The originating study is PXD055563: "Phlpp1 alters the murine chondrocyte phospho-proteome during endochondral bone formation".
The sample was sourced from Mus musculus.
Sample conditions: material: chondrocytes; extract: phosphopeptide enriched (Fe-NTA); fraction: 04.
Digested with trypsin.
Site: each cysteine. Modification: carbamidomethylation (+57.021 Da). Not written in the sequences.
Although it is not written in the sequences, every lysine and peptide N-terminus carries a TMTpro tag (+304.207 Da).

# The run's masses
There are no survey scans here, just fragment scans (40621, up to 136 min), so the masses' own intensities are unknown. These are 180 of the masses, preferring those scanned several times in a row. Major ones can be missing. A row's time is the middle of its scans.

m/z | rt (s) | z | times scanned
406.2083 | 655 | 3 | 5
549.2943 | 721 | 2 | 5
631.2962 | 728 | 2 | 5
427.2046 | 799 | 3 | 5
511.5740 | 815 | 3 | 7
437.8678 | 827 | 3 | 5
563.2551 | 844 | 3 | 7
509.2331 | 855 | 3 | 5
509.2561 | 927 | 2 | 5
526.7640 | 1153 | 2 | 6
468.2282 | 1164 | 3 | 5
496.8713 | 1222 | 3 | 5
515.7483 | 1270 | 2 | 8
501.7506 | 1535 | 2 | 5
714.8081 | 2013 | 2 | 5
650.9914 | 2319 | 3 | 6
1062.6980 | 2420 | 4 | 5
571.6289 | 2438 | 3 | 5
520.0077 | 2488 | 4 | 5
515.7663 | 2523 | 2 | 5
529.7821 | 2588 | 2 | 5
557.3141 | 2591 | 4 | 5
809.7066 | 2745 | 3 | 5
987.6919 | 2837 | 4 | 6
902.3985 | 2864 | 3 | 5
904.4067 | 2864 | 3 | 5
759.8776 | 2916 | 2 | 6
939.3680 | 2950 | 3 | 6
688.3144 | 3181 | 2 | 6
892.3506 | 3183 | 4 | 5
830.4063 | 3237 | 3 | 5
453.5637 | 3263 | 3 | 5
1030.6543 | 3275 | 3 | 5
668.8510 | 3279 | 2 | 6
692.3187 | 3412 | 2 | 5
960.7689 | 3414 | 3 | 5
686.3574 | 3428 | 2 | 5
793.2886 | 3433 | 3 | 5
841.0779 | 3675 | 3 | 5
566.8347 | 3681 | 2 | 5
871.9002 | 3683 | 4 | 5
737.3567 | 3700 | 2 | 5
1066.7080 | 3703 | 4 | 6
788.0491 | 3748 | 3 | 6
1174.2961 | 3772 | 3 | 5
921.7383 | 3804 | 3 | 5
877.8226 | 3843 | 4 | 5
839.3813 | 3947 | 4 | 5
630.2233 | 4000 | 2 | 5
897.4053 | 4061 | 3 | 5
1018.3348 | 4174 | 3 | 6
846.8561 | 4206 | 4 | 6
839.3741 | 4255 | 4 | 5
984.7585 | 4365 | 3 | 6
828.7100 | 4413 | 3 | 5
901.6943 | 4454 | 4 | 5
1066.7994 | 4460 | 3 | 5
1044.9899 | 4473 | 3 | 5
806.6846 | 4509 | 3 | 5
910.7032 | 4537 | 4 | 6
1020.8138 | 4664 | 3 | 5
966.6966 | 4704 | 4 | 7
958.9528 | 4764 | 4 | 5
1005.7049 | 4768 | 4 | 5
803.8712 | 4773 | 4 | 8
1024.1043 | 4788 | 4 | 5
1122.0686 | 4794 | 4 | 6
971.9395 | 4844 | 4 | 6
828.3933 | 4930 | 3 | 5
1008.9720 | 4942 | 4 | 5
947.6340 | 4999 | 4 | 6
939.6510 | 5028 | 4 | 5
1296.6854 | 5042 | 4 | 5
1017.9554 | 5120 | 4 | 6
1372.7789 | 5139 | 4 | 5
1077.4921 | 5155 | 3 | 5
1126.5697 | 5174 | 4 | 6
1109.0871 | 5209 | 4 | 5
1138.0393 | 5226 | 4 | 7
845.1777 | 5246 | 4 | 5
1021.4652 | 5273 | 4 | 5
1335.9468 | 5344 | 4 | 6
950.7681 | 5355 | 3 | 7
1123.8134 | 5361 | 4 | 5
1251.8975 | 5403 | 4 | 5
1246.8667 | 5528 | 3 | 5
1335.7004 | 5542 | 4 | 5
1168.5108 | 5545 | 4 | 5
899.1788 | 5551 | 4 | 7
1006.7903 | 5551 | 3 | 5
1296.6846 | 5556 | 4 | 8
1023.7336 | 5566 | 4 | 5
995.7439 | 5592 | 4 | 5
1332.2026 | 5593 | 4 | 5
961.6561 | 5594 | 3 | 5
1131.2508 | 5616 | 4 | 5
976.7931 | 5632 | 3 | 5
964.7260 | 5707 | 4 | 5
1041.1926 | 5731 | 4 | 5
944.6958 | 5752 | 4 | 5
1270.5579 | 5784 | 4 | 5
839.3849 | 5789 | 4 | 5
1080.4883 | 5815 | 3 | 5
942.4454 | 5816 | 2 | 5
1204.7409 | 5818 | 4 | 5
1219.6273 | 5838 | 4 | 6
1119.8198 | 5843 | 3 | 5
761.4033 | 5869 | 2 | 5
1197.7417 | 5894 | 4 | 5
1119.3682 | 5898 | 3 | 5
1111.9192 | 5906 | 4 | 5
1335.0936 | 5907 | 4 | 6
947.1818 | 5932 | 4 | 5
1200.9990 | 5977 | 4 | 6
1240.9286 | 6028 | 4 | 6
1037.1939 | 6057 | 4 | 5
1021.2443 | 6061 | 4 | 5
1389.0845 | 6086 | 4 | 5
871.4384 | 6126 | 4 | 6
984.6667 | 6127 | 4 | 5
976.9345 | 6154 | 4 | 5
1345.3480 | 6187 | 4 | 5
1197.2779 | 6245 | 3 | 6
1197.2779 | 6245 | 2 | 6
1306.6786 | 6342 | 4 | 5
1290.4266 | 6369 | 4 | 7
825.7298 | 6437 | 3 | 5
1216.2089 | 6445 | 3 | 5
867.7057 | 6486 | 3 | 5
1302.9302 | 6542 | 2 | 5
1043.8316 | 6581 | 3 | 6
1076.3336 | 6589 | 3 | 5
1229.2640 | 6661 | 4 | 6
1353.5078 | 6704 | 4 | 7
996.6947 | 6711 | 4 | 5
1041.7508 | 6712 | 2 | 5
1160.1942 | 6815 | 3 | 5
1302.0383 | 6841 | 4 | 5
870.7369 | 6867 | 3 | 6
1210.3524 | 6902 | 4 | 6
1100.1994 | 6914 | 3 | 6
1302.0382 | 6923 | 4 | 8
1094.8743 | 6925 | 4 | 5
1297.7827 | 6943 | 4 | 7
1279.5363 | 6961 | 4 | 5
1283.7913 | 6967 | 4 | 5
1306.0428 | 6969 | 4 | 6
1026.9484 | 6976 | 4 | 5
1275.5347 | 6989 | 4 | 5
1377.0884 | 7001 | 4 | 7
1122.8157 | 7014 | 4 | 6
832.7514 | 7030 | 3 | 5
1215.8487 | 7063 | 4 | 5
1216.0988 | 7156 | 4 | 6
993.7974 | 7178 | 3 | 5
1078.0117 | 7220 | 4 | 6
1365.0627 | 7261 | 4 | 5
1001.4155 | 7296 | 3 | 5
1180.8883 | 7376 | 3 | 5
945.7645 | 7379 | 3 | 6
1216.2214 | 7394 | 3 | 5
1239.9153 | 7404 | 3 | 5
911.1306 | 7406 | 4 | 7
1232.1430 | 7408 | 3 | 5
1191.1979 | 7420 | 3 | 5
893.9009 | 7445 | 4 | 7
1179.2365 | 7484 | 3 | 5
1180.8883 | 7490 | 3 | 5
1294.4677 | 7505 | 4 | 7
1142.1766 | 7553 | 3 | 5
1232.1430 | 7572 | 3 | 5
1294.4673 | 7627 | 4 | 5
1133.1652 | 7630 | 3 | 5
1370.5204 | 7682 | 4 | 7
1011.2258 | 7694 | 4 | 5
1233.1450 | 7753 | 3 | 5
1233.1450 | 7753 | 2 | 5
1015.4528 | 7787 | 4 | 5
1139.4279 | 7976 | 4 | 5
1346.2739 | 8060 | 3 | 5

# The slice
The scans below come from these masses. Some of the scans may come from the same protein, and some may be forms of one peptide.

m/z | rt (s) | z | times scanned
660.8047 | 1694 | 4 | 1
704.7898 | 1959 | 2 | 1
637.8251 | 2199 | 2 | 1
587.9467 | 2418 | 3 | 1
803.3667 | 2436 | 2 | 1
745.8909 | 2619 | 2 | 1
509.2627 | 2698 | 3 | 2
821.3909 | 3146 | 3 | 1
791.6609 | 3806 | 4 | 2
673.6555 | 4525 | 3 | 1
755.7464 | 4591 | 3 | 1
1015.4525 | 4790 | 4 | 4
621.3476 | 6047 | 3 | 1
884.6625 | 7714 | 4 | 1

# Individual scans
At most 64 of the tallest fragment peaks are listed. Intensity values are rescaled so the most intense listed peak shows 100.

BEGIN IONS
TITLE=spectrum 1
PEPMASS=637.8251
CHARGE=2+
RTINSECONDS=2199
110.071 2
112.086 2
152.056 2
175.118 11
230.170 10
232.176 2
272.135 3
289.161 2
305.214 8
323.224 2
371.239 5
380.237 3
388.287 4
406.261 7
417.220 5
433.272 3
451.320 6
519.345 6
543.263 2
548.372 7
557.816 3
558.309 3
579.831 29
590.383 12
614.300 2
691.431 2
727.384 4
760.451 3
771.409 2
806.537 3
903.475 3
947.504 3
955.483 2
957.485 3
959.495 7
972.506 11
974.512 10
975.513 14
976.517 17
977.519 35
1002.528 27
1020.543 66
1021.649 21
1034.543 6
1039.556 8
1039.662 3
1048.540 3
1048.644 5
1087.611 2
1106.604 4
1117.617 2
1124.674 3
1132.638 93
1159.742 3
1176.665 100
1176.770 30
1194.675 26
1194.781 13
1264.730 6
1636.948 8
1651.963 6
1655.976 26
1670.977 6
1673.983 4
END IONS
Top candidate: TIATS(ph)QNR
Confidence in the match: very likely
Explained peaks:
- 175.12: y(1)
- 289.16: y(2)
- 417.22: y(3)
- 406.26: b(1)
- 519.35: b(2)
- 590.38: b(3)
- 691.43: b(4)
- 272.14: y(2)-NH3
- 771.41: y(7)-H3PO4
- 760.45: b(5)-H3PO4
- 112.09: imm. R-NH3
- 305.21: tag ion

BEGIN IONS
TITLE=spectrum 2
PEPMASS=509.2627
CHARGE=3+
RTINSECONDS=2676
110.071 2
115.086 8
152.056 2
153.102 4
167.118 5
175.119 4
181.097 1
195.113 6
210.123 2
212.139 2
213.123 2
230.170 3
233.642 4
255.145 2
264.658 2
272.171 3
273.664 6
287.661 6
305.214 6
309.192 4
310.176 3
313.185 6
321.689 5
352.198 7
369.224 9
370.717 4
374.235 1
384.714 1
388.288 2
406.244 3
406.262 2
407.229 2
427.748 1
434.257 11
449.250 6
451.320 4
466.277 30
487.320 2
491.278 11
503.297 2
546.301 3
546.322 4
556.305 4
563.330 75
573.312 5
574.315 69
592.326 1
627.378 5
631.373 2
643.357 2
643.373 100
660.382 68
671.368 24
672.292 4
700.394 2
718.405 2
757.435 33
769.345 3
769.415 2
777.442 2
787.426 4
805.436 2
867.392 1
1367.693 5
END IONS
Top candidate: EGT(ph)PPPPPPPR
Confidence in the match: near certain
Explained peaks:
- 175.12: y(1)
- 272.17: y(2)
- 369.22: y(3)
- 466.28: y(4)
- 233.64: y(4)²⁺
- 563.33: y(5)
- 660.38: y(6)
- 757.44: y(7)
- 427.75: y(8)²⁺
- 434.26: b(1)
- 491.28: b(2)
- 672.29: b(3)
- 769.35: b(4)
- 255.15: y(2)-NH3
- 352.20: y(3)-NH3
- 449.25: y(4)-NH3
- 546.30: y(5)-NH3
- 643.36: y(6)-NH3
- 574.32: b(3)-H3PO4
- 671.37: b(4)-H3PO4
- 406.26: a(1)
- 167.12: int PP-CO
- 195.11: int PP
- 305.21: tag ion

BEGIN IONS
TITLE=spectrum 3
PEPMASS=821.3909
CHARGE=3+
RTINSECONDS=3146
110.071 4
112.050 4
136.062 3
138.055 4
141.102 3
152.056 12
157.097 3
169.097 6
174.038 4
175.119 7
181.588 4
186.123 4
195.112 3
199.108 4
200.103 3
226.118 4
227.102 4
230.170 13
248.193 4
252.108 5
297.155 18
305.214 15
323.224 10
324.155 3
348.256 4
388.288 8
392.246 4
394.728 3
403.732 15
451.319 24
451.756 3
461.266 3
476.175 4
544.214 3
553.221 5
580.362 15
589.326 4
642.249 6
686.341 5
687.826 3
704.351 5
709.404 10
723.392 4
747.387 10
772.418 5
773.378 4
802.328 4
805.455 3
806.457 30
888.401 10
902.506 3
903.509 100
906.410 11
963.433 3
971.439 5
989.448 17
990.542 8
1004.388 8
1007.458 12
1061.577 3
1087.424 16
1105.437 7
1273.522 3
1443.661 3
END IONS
Top candidate: SS(ph)QDSDTPAQASPPEEK
Confidence in the match: very likely
Explained peaks:
- 451.32: y(1)
- 580.36: y(2)
- 709.40: y(3)
- 806.46: y(4)
- 403.73: y(4)²⁺
- 903.51: y(5)
- 990.54: y(6)
- 1061.58: y(7)
- 392.25: b(1)
- 802.33: b(4)
- 1004.39: b(6)
- 1105.44: b(7)
- 1273.52: b(9)
- 394.73: y(4)-H2O²⁺
- 461.27: b(2)-H3PO4
- 589.33: b(3)-H3PO4
- 704.35: b(4)-H3PO4
- 906.41: b(6)-H3PO4
- 1007.46: b(7)-H3PO4
- 1087.42: b(7)-H2O
- 141.10: int PA-CO
- 169.10: int PA
- 195.11: int PP
- 199.11: int TP
- 200.10: int AQ
- 227.10: int PE
- 297.16: int PAQ
- 324.16: int PPE
- 305.21: tag ion

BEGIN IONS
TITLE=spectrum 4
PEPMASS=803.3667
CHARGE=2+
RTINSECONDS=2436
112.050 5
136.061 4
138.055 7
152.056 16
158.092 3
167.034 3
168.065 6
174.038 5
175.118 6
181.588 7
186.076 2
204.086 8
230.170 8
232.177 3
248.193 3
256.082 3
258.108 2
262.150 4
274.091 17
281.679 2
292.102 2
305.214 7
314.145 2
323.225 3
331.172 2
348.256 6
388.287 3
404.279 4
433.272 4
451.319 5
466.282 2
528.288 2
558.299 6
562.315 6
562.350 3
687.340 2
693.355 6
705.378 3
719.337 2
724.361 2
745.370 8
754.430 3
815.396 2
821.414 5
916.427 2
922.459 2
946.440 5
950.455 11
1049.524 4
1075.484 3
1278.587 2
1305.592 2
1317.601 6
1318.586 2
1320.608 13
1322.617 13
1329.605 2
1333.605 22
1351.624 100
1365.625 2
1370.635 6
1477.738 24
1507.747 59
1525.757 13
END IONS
Top candidate: QEMQEVQS(ph)SR
Confidence in the match: very likely
Explained peaks:
- 175.12: y(1)
- 262.15: y(2)
- 433.27: b(1)
- 562.32: b(2)
- 693.36: b(3)
- 821.41: b(4)
- 950.46: b(5)
- 1049.52: b(6)
- 158.09: y(1)-NH3
- 331.17: y(3)-H3PO4
- 558.30: y(5)-H3PO4
- 687.34: y(6)-H3PO4
- 815.40: y(7)-H3PO4
- 946.44: y(8)-H3PO4
- 1075.48: y(9)-H3PO4
- 922.46: a(5)
- 305.21: tag ion

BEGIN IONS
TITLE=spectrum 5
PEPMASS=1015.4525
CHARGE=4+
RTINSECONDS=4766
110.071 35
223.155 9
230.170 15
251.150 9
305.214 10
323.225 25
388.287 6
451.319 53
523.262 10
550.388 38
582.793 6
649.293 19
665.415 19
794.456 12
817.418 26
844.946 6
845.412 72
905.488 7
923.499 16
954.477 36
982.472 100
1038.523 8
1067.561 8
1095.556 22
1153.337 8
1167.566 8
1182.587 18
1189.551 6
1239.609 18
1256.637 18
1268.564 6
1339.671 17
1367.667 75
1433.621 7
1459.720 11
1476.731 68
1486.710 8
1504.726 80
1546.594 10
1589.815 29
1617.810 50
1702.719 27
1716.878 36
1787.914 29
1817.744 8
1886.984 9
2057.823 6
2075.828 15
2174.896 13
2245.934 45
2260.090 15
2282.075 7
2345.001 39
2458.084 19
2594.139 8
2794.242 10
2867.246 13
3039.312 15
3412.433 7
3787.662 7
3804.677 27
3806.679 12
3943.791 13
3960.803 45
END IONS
Top candidate: unidentified

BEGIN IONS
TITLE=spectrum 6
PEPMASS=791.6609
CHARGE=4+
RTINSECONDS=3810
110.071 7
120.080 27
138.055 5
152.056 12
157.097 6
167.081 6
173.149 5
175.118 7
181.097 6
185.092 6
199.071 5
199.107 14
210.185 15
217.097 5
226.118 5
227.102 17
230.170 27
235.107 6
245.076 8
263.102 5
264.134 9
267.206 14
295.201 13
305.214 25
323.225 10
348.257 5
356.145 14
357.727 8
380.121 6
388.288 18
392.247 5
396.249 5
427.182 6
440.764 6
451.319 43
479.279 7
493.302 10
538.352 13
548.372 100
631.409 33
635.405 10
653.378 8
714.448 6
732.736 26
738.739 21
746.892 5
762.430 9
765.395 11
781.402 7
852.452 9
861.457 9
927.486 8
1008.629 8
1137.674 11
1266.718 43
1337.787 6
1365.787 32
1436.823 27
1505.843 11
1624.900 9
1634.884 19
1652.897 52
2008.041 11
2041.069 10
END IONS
Top candidate: SSPKEEVASEPEEAASPTT(ph)PK
Confidence in the match: very likely
Explained peaks:
- 451.32: y(1)
- 548.37: y(2)
- 927.49: y(5)
- 392.25: b(1)
- 479.28: b(2)
- 1008.63: b(4)
- 1137.67: b(5)
- 1266.72: b(6)
- 1365.79: b(7)
- 1436.82: b(8)
- 762.43: b(9)²⁺
- 1652.90: b(10)
- 2008.04: b(13)
- 631.41: y(3)-H3PO4
- 1505.84: b(9)-H2O
- 1634.88: b(10)-H2O
- 1337.79: a(7)
- 1624.90: a(10)
- 157.10: int SP-CO
- 167.08: int SP-H2O
- 181.10: int PT-H2O
- 185.09: int SP
- 199.11: int PT
- 227.10: int EP
- 356.15: int EPE
- 380.12: int PTT(ph)
- 427.18: int PEEA
- 305.21: tag ion

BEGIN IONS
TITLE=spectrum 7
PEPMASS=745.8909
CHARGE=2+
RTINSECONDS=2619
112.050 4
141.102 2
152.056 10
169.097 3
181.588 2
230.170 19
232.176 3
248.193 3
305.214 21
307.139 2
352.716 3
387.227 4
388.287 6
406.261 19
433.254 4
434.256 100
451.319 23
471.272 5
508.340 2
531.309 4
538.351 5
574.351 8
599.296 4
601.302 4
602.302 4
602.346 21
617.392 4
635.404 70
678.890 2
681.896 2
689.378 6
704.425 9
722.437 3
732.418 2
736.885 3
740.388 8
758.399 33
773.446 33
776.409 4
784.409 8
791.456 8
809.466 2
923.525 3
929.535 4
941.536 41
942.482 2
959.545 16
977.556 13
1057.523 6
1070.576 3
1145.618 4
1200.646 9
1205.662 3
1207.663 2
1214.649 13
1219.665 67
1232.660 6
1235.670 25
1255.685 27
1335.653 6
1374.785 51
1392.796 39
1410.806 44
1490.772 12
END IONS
Top candidate: EPASS(ph)PSK
Confidence in the match: near certain
Explained peaks:
- 451.32: y(1)
- 538.35: y(2)
- 635.40: y(3)
- 1057.52: y(7)
- 434.26: b(1)
- 531.31: b(2)
- 602.35: b(3)
- 689.38: b(4)
- 617.39: y(3)-H2O
- 704.43: y(4)-H3PO4
- 352.72: y(4)-H3PO4²⁺
- 791.46: y(5)-H3PO4
- 959.55: y(7)-H3PO4
- 758.40: b(5)-H3PO4
- 942.48: b(7)-H3PO4
- 406.26: a(1)
- 574.35: a(3)
- 736.89: prec-H2O²⁺
- 1490.77: prec
- 305.21: tag ion

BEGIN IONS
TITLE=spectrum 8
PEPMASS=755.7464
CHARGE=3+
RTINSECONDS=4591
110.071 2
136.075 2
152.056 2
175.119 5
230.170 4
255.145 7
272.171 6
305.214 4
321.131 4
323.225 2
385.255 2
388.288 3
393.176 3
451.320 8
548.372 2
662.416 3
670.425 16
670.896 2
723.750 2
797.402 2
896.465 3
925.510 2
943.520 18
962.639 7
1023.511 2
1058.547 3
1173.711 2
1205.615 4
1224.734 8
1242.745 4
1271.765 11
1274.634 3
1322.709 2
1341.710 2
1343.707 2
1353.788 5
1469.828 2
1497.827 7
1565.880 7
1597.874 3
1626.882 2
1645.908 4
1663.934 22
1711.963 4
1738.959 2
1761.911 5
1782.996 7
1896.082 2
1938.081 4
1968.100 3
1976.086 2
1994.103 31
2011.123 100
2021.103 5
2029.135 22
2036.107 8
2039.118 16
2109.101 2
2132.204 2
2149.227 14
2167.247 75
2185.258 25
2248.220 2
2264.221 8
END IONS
Top candidate: RKS(ph)FDASDTLALPR
Confidence in the match: near certain
Explained peaks:
- 175.12: y(1)
- 272.17: y(2)
- 385.26: y(3)
- 670.43: y(6)
- 943.52: y(9)
- 1058.55: y(10)
- 1205.62: y(11)
- 1322.71: b(5)
- 255.15: y(2)-NH3
- 925.51: y(9)-H2O
- 1274.63: y(12)-H3PO4
- 962.64: b(3)-H3PO4
- 1224.73: b(5)-H3PO4
- 1497.83: b(8)-H3PO4
- 1711.96: b(10)-H3PO4
- 896.47: b(10)-H2O²⁺
- 1783.00: b(11)-H3PO4
- 1896.08: b(12)-H3PO4
- 305.21: tag ion

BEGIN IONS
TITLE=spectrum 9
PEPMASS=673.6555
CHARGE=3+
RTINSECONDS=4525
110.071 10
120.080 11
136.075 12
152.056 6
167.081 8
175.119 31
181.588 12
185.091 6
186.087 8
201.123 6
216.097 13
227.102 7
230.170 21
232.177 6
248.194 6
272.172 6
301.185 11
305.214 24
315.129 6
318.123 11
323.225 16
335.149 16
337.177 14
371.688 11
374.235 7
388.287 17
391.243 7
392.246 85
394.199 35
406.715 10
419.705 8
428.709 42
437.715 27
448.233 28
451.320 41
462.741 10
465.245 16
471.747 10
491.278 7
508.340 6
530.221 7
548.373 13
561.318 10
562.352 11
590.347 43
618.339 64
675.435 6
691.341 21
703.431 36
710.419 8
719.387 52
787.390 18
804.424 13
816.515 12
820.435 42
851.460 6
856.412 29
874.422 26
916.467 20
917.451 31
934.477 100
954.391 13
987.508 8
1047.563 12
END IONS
Top candidate: SPS(ph)DNSLNTTGIICR
Confidence in the match: very likely
Runners-up: S(ph)PSDNSLNTTGIICR (long shot)
Explained peaks under the best match:
- 175.12: y(1)
- 335.15: y(2)
- 448.23: y(3)
- 561.32: y(4)
- 618.34: y(5)
- 719.39: y(6)
- 820.44: y(7)
- 934.48: y(8)
- 1047.56: y(9)
- 392.25: b(1)
- 318.12: y(2)-NH3
- 916.47: y(8)-H2O
- 917.45: y(8)-NH3
- 787.39: b(5)-H3PO4
- 874.42: b(6)-H3PO4
- 954.39: b(6)-H2O
- 987.51: b(7)-H3PO4
- 201.12: int SL
- 216.10: int NT
- 305.21: tag ion

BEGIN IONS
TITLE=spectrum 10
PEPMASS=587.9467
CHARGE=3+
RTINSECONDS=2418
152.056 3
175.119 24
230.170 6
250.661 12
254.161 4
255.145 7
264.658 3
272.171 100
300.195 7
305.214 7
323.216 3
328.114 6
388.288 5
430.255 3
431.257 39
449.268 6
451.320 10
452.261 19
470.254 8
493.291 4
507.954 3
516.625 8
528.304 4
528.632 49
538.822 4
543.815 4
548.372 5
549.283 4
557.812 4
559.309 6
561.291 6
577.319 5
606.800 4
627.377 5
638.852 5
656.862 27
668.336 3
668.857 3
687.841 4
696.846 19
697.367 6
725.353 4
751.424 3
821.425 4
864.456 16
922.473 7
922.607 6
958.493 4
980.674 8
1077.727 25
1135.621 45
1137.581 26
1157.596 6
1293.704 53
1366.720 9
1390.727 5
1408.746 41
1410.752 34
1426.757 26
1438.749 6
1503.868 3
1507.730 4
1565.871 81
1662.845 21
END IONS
Top candidate: GS(ph)PVTTREPT(ph)PR
Confidence in the match: near certain
Explained peaks:
- 175.12: y(1)
- 272.17: y(2)
- 725.35: b(4)
- 606.80: b(8)²⁺
- 254.16: y(2)-H2O
- 255.15: y(2)-NH3
- 452.26: y(4)-H3PO4
- 470.25: y(8)-H3PO4²⁺
- 1135.62: y(10)-H3PO4
- 431.26: b(2)-H3PO4
- 528.30: b(3)-H3PO4
- 627.38: b(4)-H3PO4
- 493.29: b(7)-H3PO4²⁺
- 557.81: b(8)-H3PO4²⁺
- 696.85: b(10)-H3PO4²⁺
- 305.21: tag ion

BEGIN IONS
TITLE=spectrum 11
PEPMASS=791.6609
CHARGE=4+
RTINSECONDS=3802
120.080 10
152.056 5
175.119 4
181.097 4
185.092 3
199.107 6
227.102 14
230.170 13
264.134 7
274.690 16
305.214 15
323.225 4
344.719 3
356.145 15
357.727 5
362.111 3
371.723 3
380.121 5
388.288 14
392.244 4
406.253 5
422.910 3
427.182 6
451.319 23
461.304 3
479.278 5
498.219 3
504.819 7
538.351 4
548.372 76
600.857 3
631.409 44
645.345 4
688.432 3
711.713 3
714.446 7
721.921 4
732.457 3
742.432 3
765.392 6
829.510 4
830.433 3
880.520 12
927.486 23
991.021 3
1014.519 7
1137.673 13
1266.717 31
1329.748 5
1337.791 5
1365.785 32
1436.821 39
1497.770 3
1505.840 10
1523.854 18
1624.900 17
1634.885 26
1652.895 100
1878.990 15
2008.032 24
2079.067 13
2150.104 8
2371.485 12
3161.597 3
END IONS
Same precursor as scan 6 and at about the same time. The peaks in common include scan 6's b(6), b(7), b(8), b(10), b(13), y(1), y(2) and y(5).
Top candidate: SSPKEEVASEPEEAASPTT(ph)PK
Confidence in the match: near certain
Explained peaks:
- 451.32: y(1)
- 548.37: y(2)
- 274.69: y(2)²⁺
- 830.43: y(4)
- 927.49: y(5)
- 1014.52: y(6)
- 392.24: b(1)
- 479.28: b(2)
- 504.82: b(4)²⁺
- 1137.67: b(5)
- 1266.72: b(6)
- 1365.79: b(7)
- 1436.82: b(8)
- 1523.85: b(9)
- 1652.90: b(10)
- 1878.99: b(12)
- 2008.03: b(13)
- 2079.07: b(14)
- 2150.10: b(15)
- 631.41: y(3)-H3PO4
- 732.46: y(4)-H3PO4
- 829.51: y(5)-H3PO4
- 1505.84: b(9)-H2O
- 1634.89: b(10)-H2O
- 1337.79: a(7)
- 1624.90: a(10)
- 181.10: int PT-H2O
- 185.09: int SP
- 199.11: int PT
- 227.10: int EP
- 356.15: int EPE
- 362.11: int PTT(ph)-H2O
- 380.12: int PTT(ph)
- 427.18: int PEEA
- 498.22: int PEEAA
- 305.21: tag ion

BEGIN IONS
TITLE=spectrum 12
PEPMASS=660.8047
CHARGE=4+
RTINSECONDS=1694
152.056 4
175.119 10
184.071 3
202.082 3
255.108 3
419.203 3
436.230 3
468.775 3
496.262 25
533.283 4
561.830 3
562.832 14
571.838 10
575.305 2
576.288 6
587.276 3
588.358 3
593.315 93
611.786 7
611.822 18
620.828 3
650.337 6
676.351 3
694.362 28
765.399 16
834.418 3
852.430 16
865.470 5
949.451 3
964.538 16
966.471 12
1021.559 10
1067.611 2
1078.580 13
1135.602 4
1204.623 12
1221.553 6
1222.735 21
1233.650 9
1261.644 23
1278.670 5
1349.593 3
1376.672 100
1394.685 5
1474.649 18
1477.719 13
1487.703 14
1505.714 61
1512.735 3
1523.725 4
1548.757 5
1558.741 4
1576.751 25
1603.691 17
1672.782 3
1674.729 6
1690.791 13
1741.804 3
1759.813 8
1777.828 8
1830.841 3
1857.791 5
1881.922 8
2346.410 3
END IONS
Top candidate: RESSTVGGGS(ph)GDEANSATPPSHR
Confidence in the match: near certain
Explained peaks:
- 175.12: y(1)
- 496.26: y(4)
- 593.32: y(5)
- 694.36: y(6)
- 765.40: y(7)
- 852.43: y(8)
- 966.47: y(9)
- 865.47: b(5)
- 964.54: b(6)
- 1021.56: b(7)
- 1078.58: b(8)
- 1135.60: b(9)
- 1474.65: b(12)
- 1603.69: b(13)
- 1674.73: b(14)
- 575.31: y(5)-H2O
- 576.29: y(5)-NH3
- 676.35: y(6)-H2O
- 834.42: y(8)-H2O
- 949.45: y(9)-NH3
- 1204.62: b(10)-H3PO4
- 1261.64: b(11)-H3PO4
- 1376.67: b(12)-H3PO4
- 1505.71: b(13)-H3PO4
- 1576.75: b(14)-H3PO4
- 1690.79: b(15)-H3PO4
- 1777.83: b(16)-H3PO4
- 1857.79: b(16)-H2O
- 184.07: int NS-H2O
- 202.08: int NS
- 419.20: int PPSH

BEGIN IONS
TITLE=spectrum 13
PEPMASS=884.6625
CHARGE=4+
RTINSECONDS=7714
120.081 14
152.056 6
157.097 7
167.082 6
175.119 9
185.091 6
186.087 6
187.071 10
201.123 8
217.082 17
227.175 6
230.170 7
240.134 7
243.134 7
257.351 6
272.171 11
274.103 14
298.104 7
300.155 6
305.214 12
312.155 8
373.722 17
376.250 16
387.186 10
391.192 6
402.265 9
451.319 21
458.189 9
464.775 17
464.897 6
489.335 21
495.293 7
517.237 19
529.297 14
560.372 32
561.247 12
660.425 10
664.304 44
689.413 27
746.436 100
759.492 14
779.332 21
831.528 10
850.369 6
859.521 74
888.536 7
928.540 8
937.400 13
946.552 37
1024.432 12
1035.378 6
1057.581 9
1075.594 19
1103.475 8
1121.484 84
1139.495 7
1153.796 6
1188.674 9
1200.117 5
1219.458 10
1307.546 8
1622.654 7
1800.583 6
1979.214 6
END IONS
Top candidate: AIAEGISELSADLLQGEEGEPSSADFGS(ph)SER
Confidence in the match: very likely
Runners-up: AIAEGISELSADLLQGEEGEPSSADFGSS(ph)ER (long shot)
Explained peaks under the best match:
- 175.12: y(1)
- 391.19: y(3)
- 1035.38: y(9)
- 1219.46: y(11)
- 376.25: b(1)
- 489.34: b(2)
- 560.37: b(3)
- 689.41: b(4)
- 746.44: b(5)
- 859.52: b(6)
- 946.55: b(7)
- 1075.59: b(8)
- 1188.67: b(9)
- 517.24: y(5)-H3PO4
- 664.30: y(6)-H3PO4
- 779.33: y(7)-H3PO4
- 850.37: y(8)-H3PO4
- 937.40: y(9)-H3PO4
- 1024.43: y(10)-H3PO4
- 1121.48: y(11)-H3PO4
- 561.25: y(11)-H3PO4²⁺
- 1307.55: y(13)-H3PO4
- 1622.65: y(16)-H3PO4
- 928.54: b(7)-H2O
- 1057.58: b(8)-H2O
- 831.53: a(6)
- 157.10: int PS-CO
- 167.08: int PS-H2O
- 185.09: int PS
- 186.09: int QG
- 187.07: int EG
- 201.12: int IS
- 217.08: int SE
- 227.18: int LL
- 243.13: int EL
- 274.10: int SAD
- 300.16: int EGI
- 387.19: int EGIS
- 458.19: int PSSAD
- 120.08: imm. F
- 305.21: tag ion

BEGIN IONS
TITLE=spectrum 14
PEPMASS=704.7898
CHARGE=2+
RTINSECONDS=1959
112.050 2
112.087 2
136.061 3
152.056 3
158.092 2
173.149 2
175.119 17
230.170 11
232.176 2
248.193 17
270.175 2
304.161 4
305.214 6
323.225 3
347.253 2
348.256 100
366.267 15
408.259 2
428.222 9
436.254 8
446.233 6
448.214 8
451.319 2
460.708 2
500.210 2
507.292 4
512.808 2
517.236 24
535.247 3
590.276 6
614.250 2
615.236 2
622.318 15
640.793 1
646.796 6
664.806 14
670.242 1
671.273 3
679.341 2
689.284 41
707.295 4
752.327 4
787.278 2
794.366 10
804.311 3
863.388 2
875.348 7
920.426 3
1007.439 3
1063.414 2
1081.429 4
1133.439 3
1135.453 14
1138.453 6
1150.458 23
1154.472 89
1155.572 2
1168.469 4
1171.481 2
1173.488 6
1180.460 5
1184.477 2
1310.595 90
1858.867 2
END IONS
Top candidate: MADGDS(ph)GSER
Confidence in the match: near certain
Explained peaks:
- 175.12: y(1)
- 304.16: y(2)
- 448.21: y(4)
- 436.25: b(1)
- 507.29: b(2)
- 622.32: b(3)
- 679.34: b(4)
- 794.37: b(5)
- 158.09: y(1)-NH3
- 517.24: y(5)-H3PO4
- 689.28: y(7)-H3PO4
- 804.31: y(8)-H3PO4
- 875.35: y(9)-H3PO4
- 863.39: b(6)-H3PO4
- 1007.44: b(8)-H3PO4
- 408.26: a(1)
- 112.09: imm. R-NH3
- 305.21: tag ion

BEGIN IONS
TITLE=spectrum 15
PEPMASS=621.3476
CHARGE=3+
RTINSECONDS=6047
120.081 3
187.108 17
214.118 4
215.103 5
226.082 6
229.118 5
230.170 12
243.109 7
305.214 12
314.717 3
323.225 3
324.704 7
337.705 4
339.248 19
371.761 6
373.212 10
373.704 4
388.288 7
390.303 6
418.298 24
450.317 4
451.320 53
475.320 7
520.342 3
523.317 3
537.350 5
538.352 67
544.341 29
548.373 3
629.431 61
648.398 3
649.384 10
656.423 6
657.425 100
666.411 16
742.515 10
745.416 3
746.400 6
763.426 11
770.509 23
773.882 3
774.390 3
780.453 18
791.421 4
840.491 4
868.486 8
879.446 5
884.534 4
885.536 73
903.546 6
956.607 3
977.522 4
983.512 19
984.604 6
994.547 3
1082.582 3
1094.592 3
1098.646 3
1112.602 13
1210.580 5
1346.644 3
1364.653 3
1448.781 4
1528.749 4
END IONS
Top candidate: IGS(ph)LIDVNQSK
Confidence in the match: near certain
Explained peaks:
- 451.32: y(1)
- 538.35: y(2)
- 666.41: y(3)
- 780.45: y(4)
- 994.55: y(6)
- 418.30: b(1)
- 475.32: b(2)
- 868.49: b(5)
- 983.51: b(6)
- 1082.58: b(7)
- 520.34: y(2)-H2O
- 648.40: y(3)-H2O
- 649.38: y(3)-NH3
- 324.70: y(3)-H2O²⁺
- 763.43: y(4)-NH3
- 977.52: y(6)-NH3
- 544.34: b(3)-H3PO4
- 657.43: b(4)-H3PO4
- 770.51: b(5)-H3PO4
- 885.54: b(6)-H3PO4
- 984.60: b(7)-H3PO4
- 1098.65: b(8)-H3PO4
- 390.30: a(1)
- 840.49: a(5)
- 187.11: int DV-CO
- 214.12: int VN
- 215.10: int DV
- 229.12: int ID
- 243.11: int NQ
- 305.21: tag ion

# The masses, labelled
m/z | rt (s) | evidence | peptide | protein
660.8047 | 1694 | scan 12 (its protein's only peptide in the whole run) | RESSTVGGGS(ph)GDEANSATPPSHR | Zbtb22 (rests on one peptide)
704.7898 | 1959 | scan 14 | MADGDS(ph)GSER | Purb
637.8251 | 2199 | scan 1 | TIATS(ph)QNR | Phb2
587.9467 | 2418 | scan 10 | GS(ph)PVTTREPT(ph)PR | Ncor2
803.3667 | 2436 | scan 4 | QEMQEVQS(ph)SR | Hnrnpa2b1
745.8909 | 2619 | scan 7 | EPASS(ph)PSK | Ncor2
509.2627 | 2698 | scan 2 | EGT(ph)PPPPPPPR | Ncor2
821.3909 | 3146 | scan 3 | SS(ph)QDSDTPAQASPPEEK | Arhgap27
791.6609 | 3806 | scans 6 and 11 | SSPKEEVASEPEEAASPTT(ph)PK | Nop56
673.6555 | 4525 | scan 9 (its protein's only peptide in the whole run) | SPS(ph)DNSLNTTGIICR (site uncertain) | Trappc10 (rests on one peptide)
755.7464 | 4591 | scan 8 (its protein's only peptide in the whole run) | RKS(ph)FDASDTLALPR | Miip (rests on one peptide)
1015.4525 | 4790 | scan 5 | unassigned | -
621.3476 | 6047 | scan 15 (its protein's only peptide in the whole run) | IGS(ph)LIDVNQSK | Magohb (or a close relative) (rests on one peptide)
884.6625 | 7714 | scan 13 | AIAEGISELSADLLQGEEGEPSSADFGS(ph)SER (site uncertain) | Arhgap27

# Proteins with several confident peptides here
- Scans 2, 7 and 10: 3 peptides of Nuclear receptor corepressor 2 (Ncor2, Q9WU42). These scans cover residues 1348-1358, 1527-1538 and 1925-1932 of its 2472 residues.
- Scans 3 and 13: 2 peptides of Rho GTPase-activating protein 27 (Arhgap27, A2AB59). These scans cover residues 458-474 and 587-617 of its 869 residues.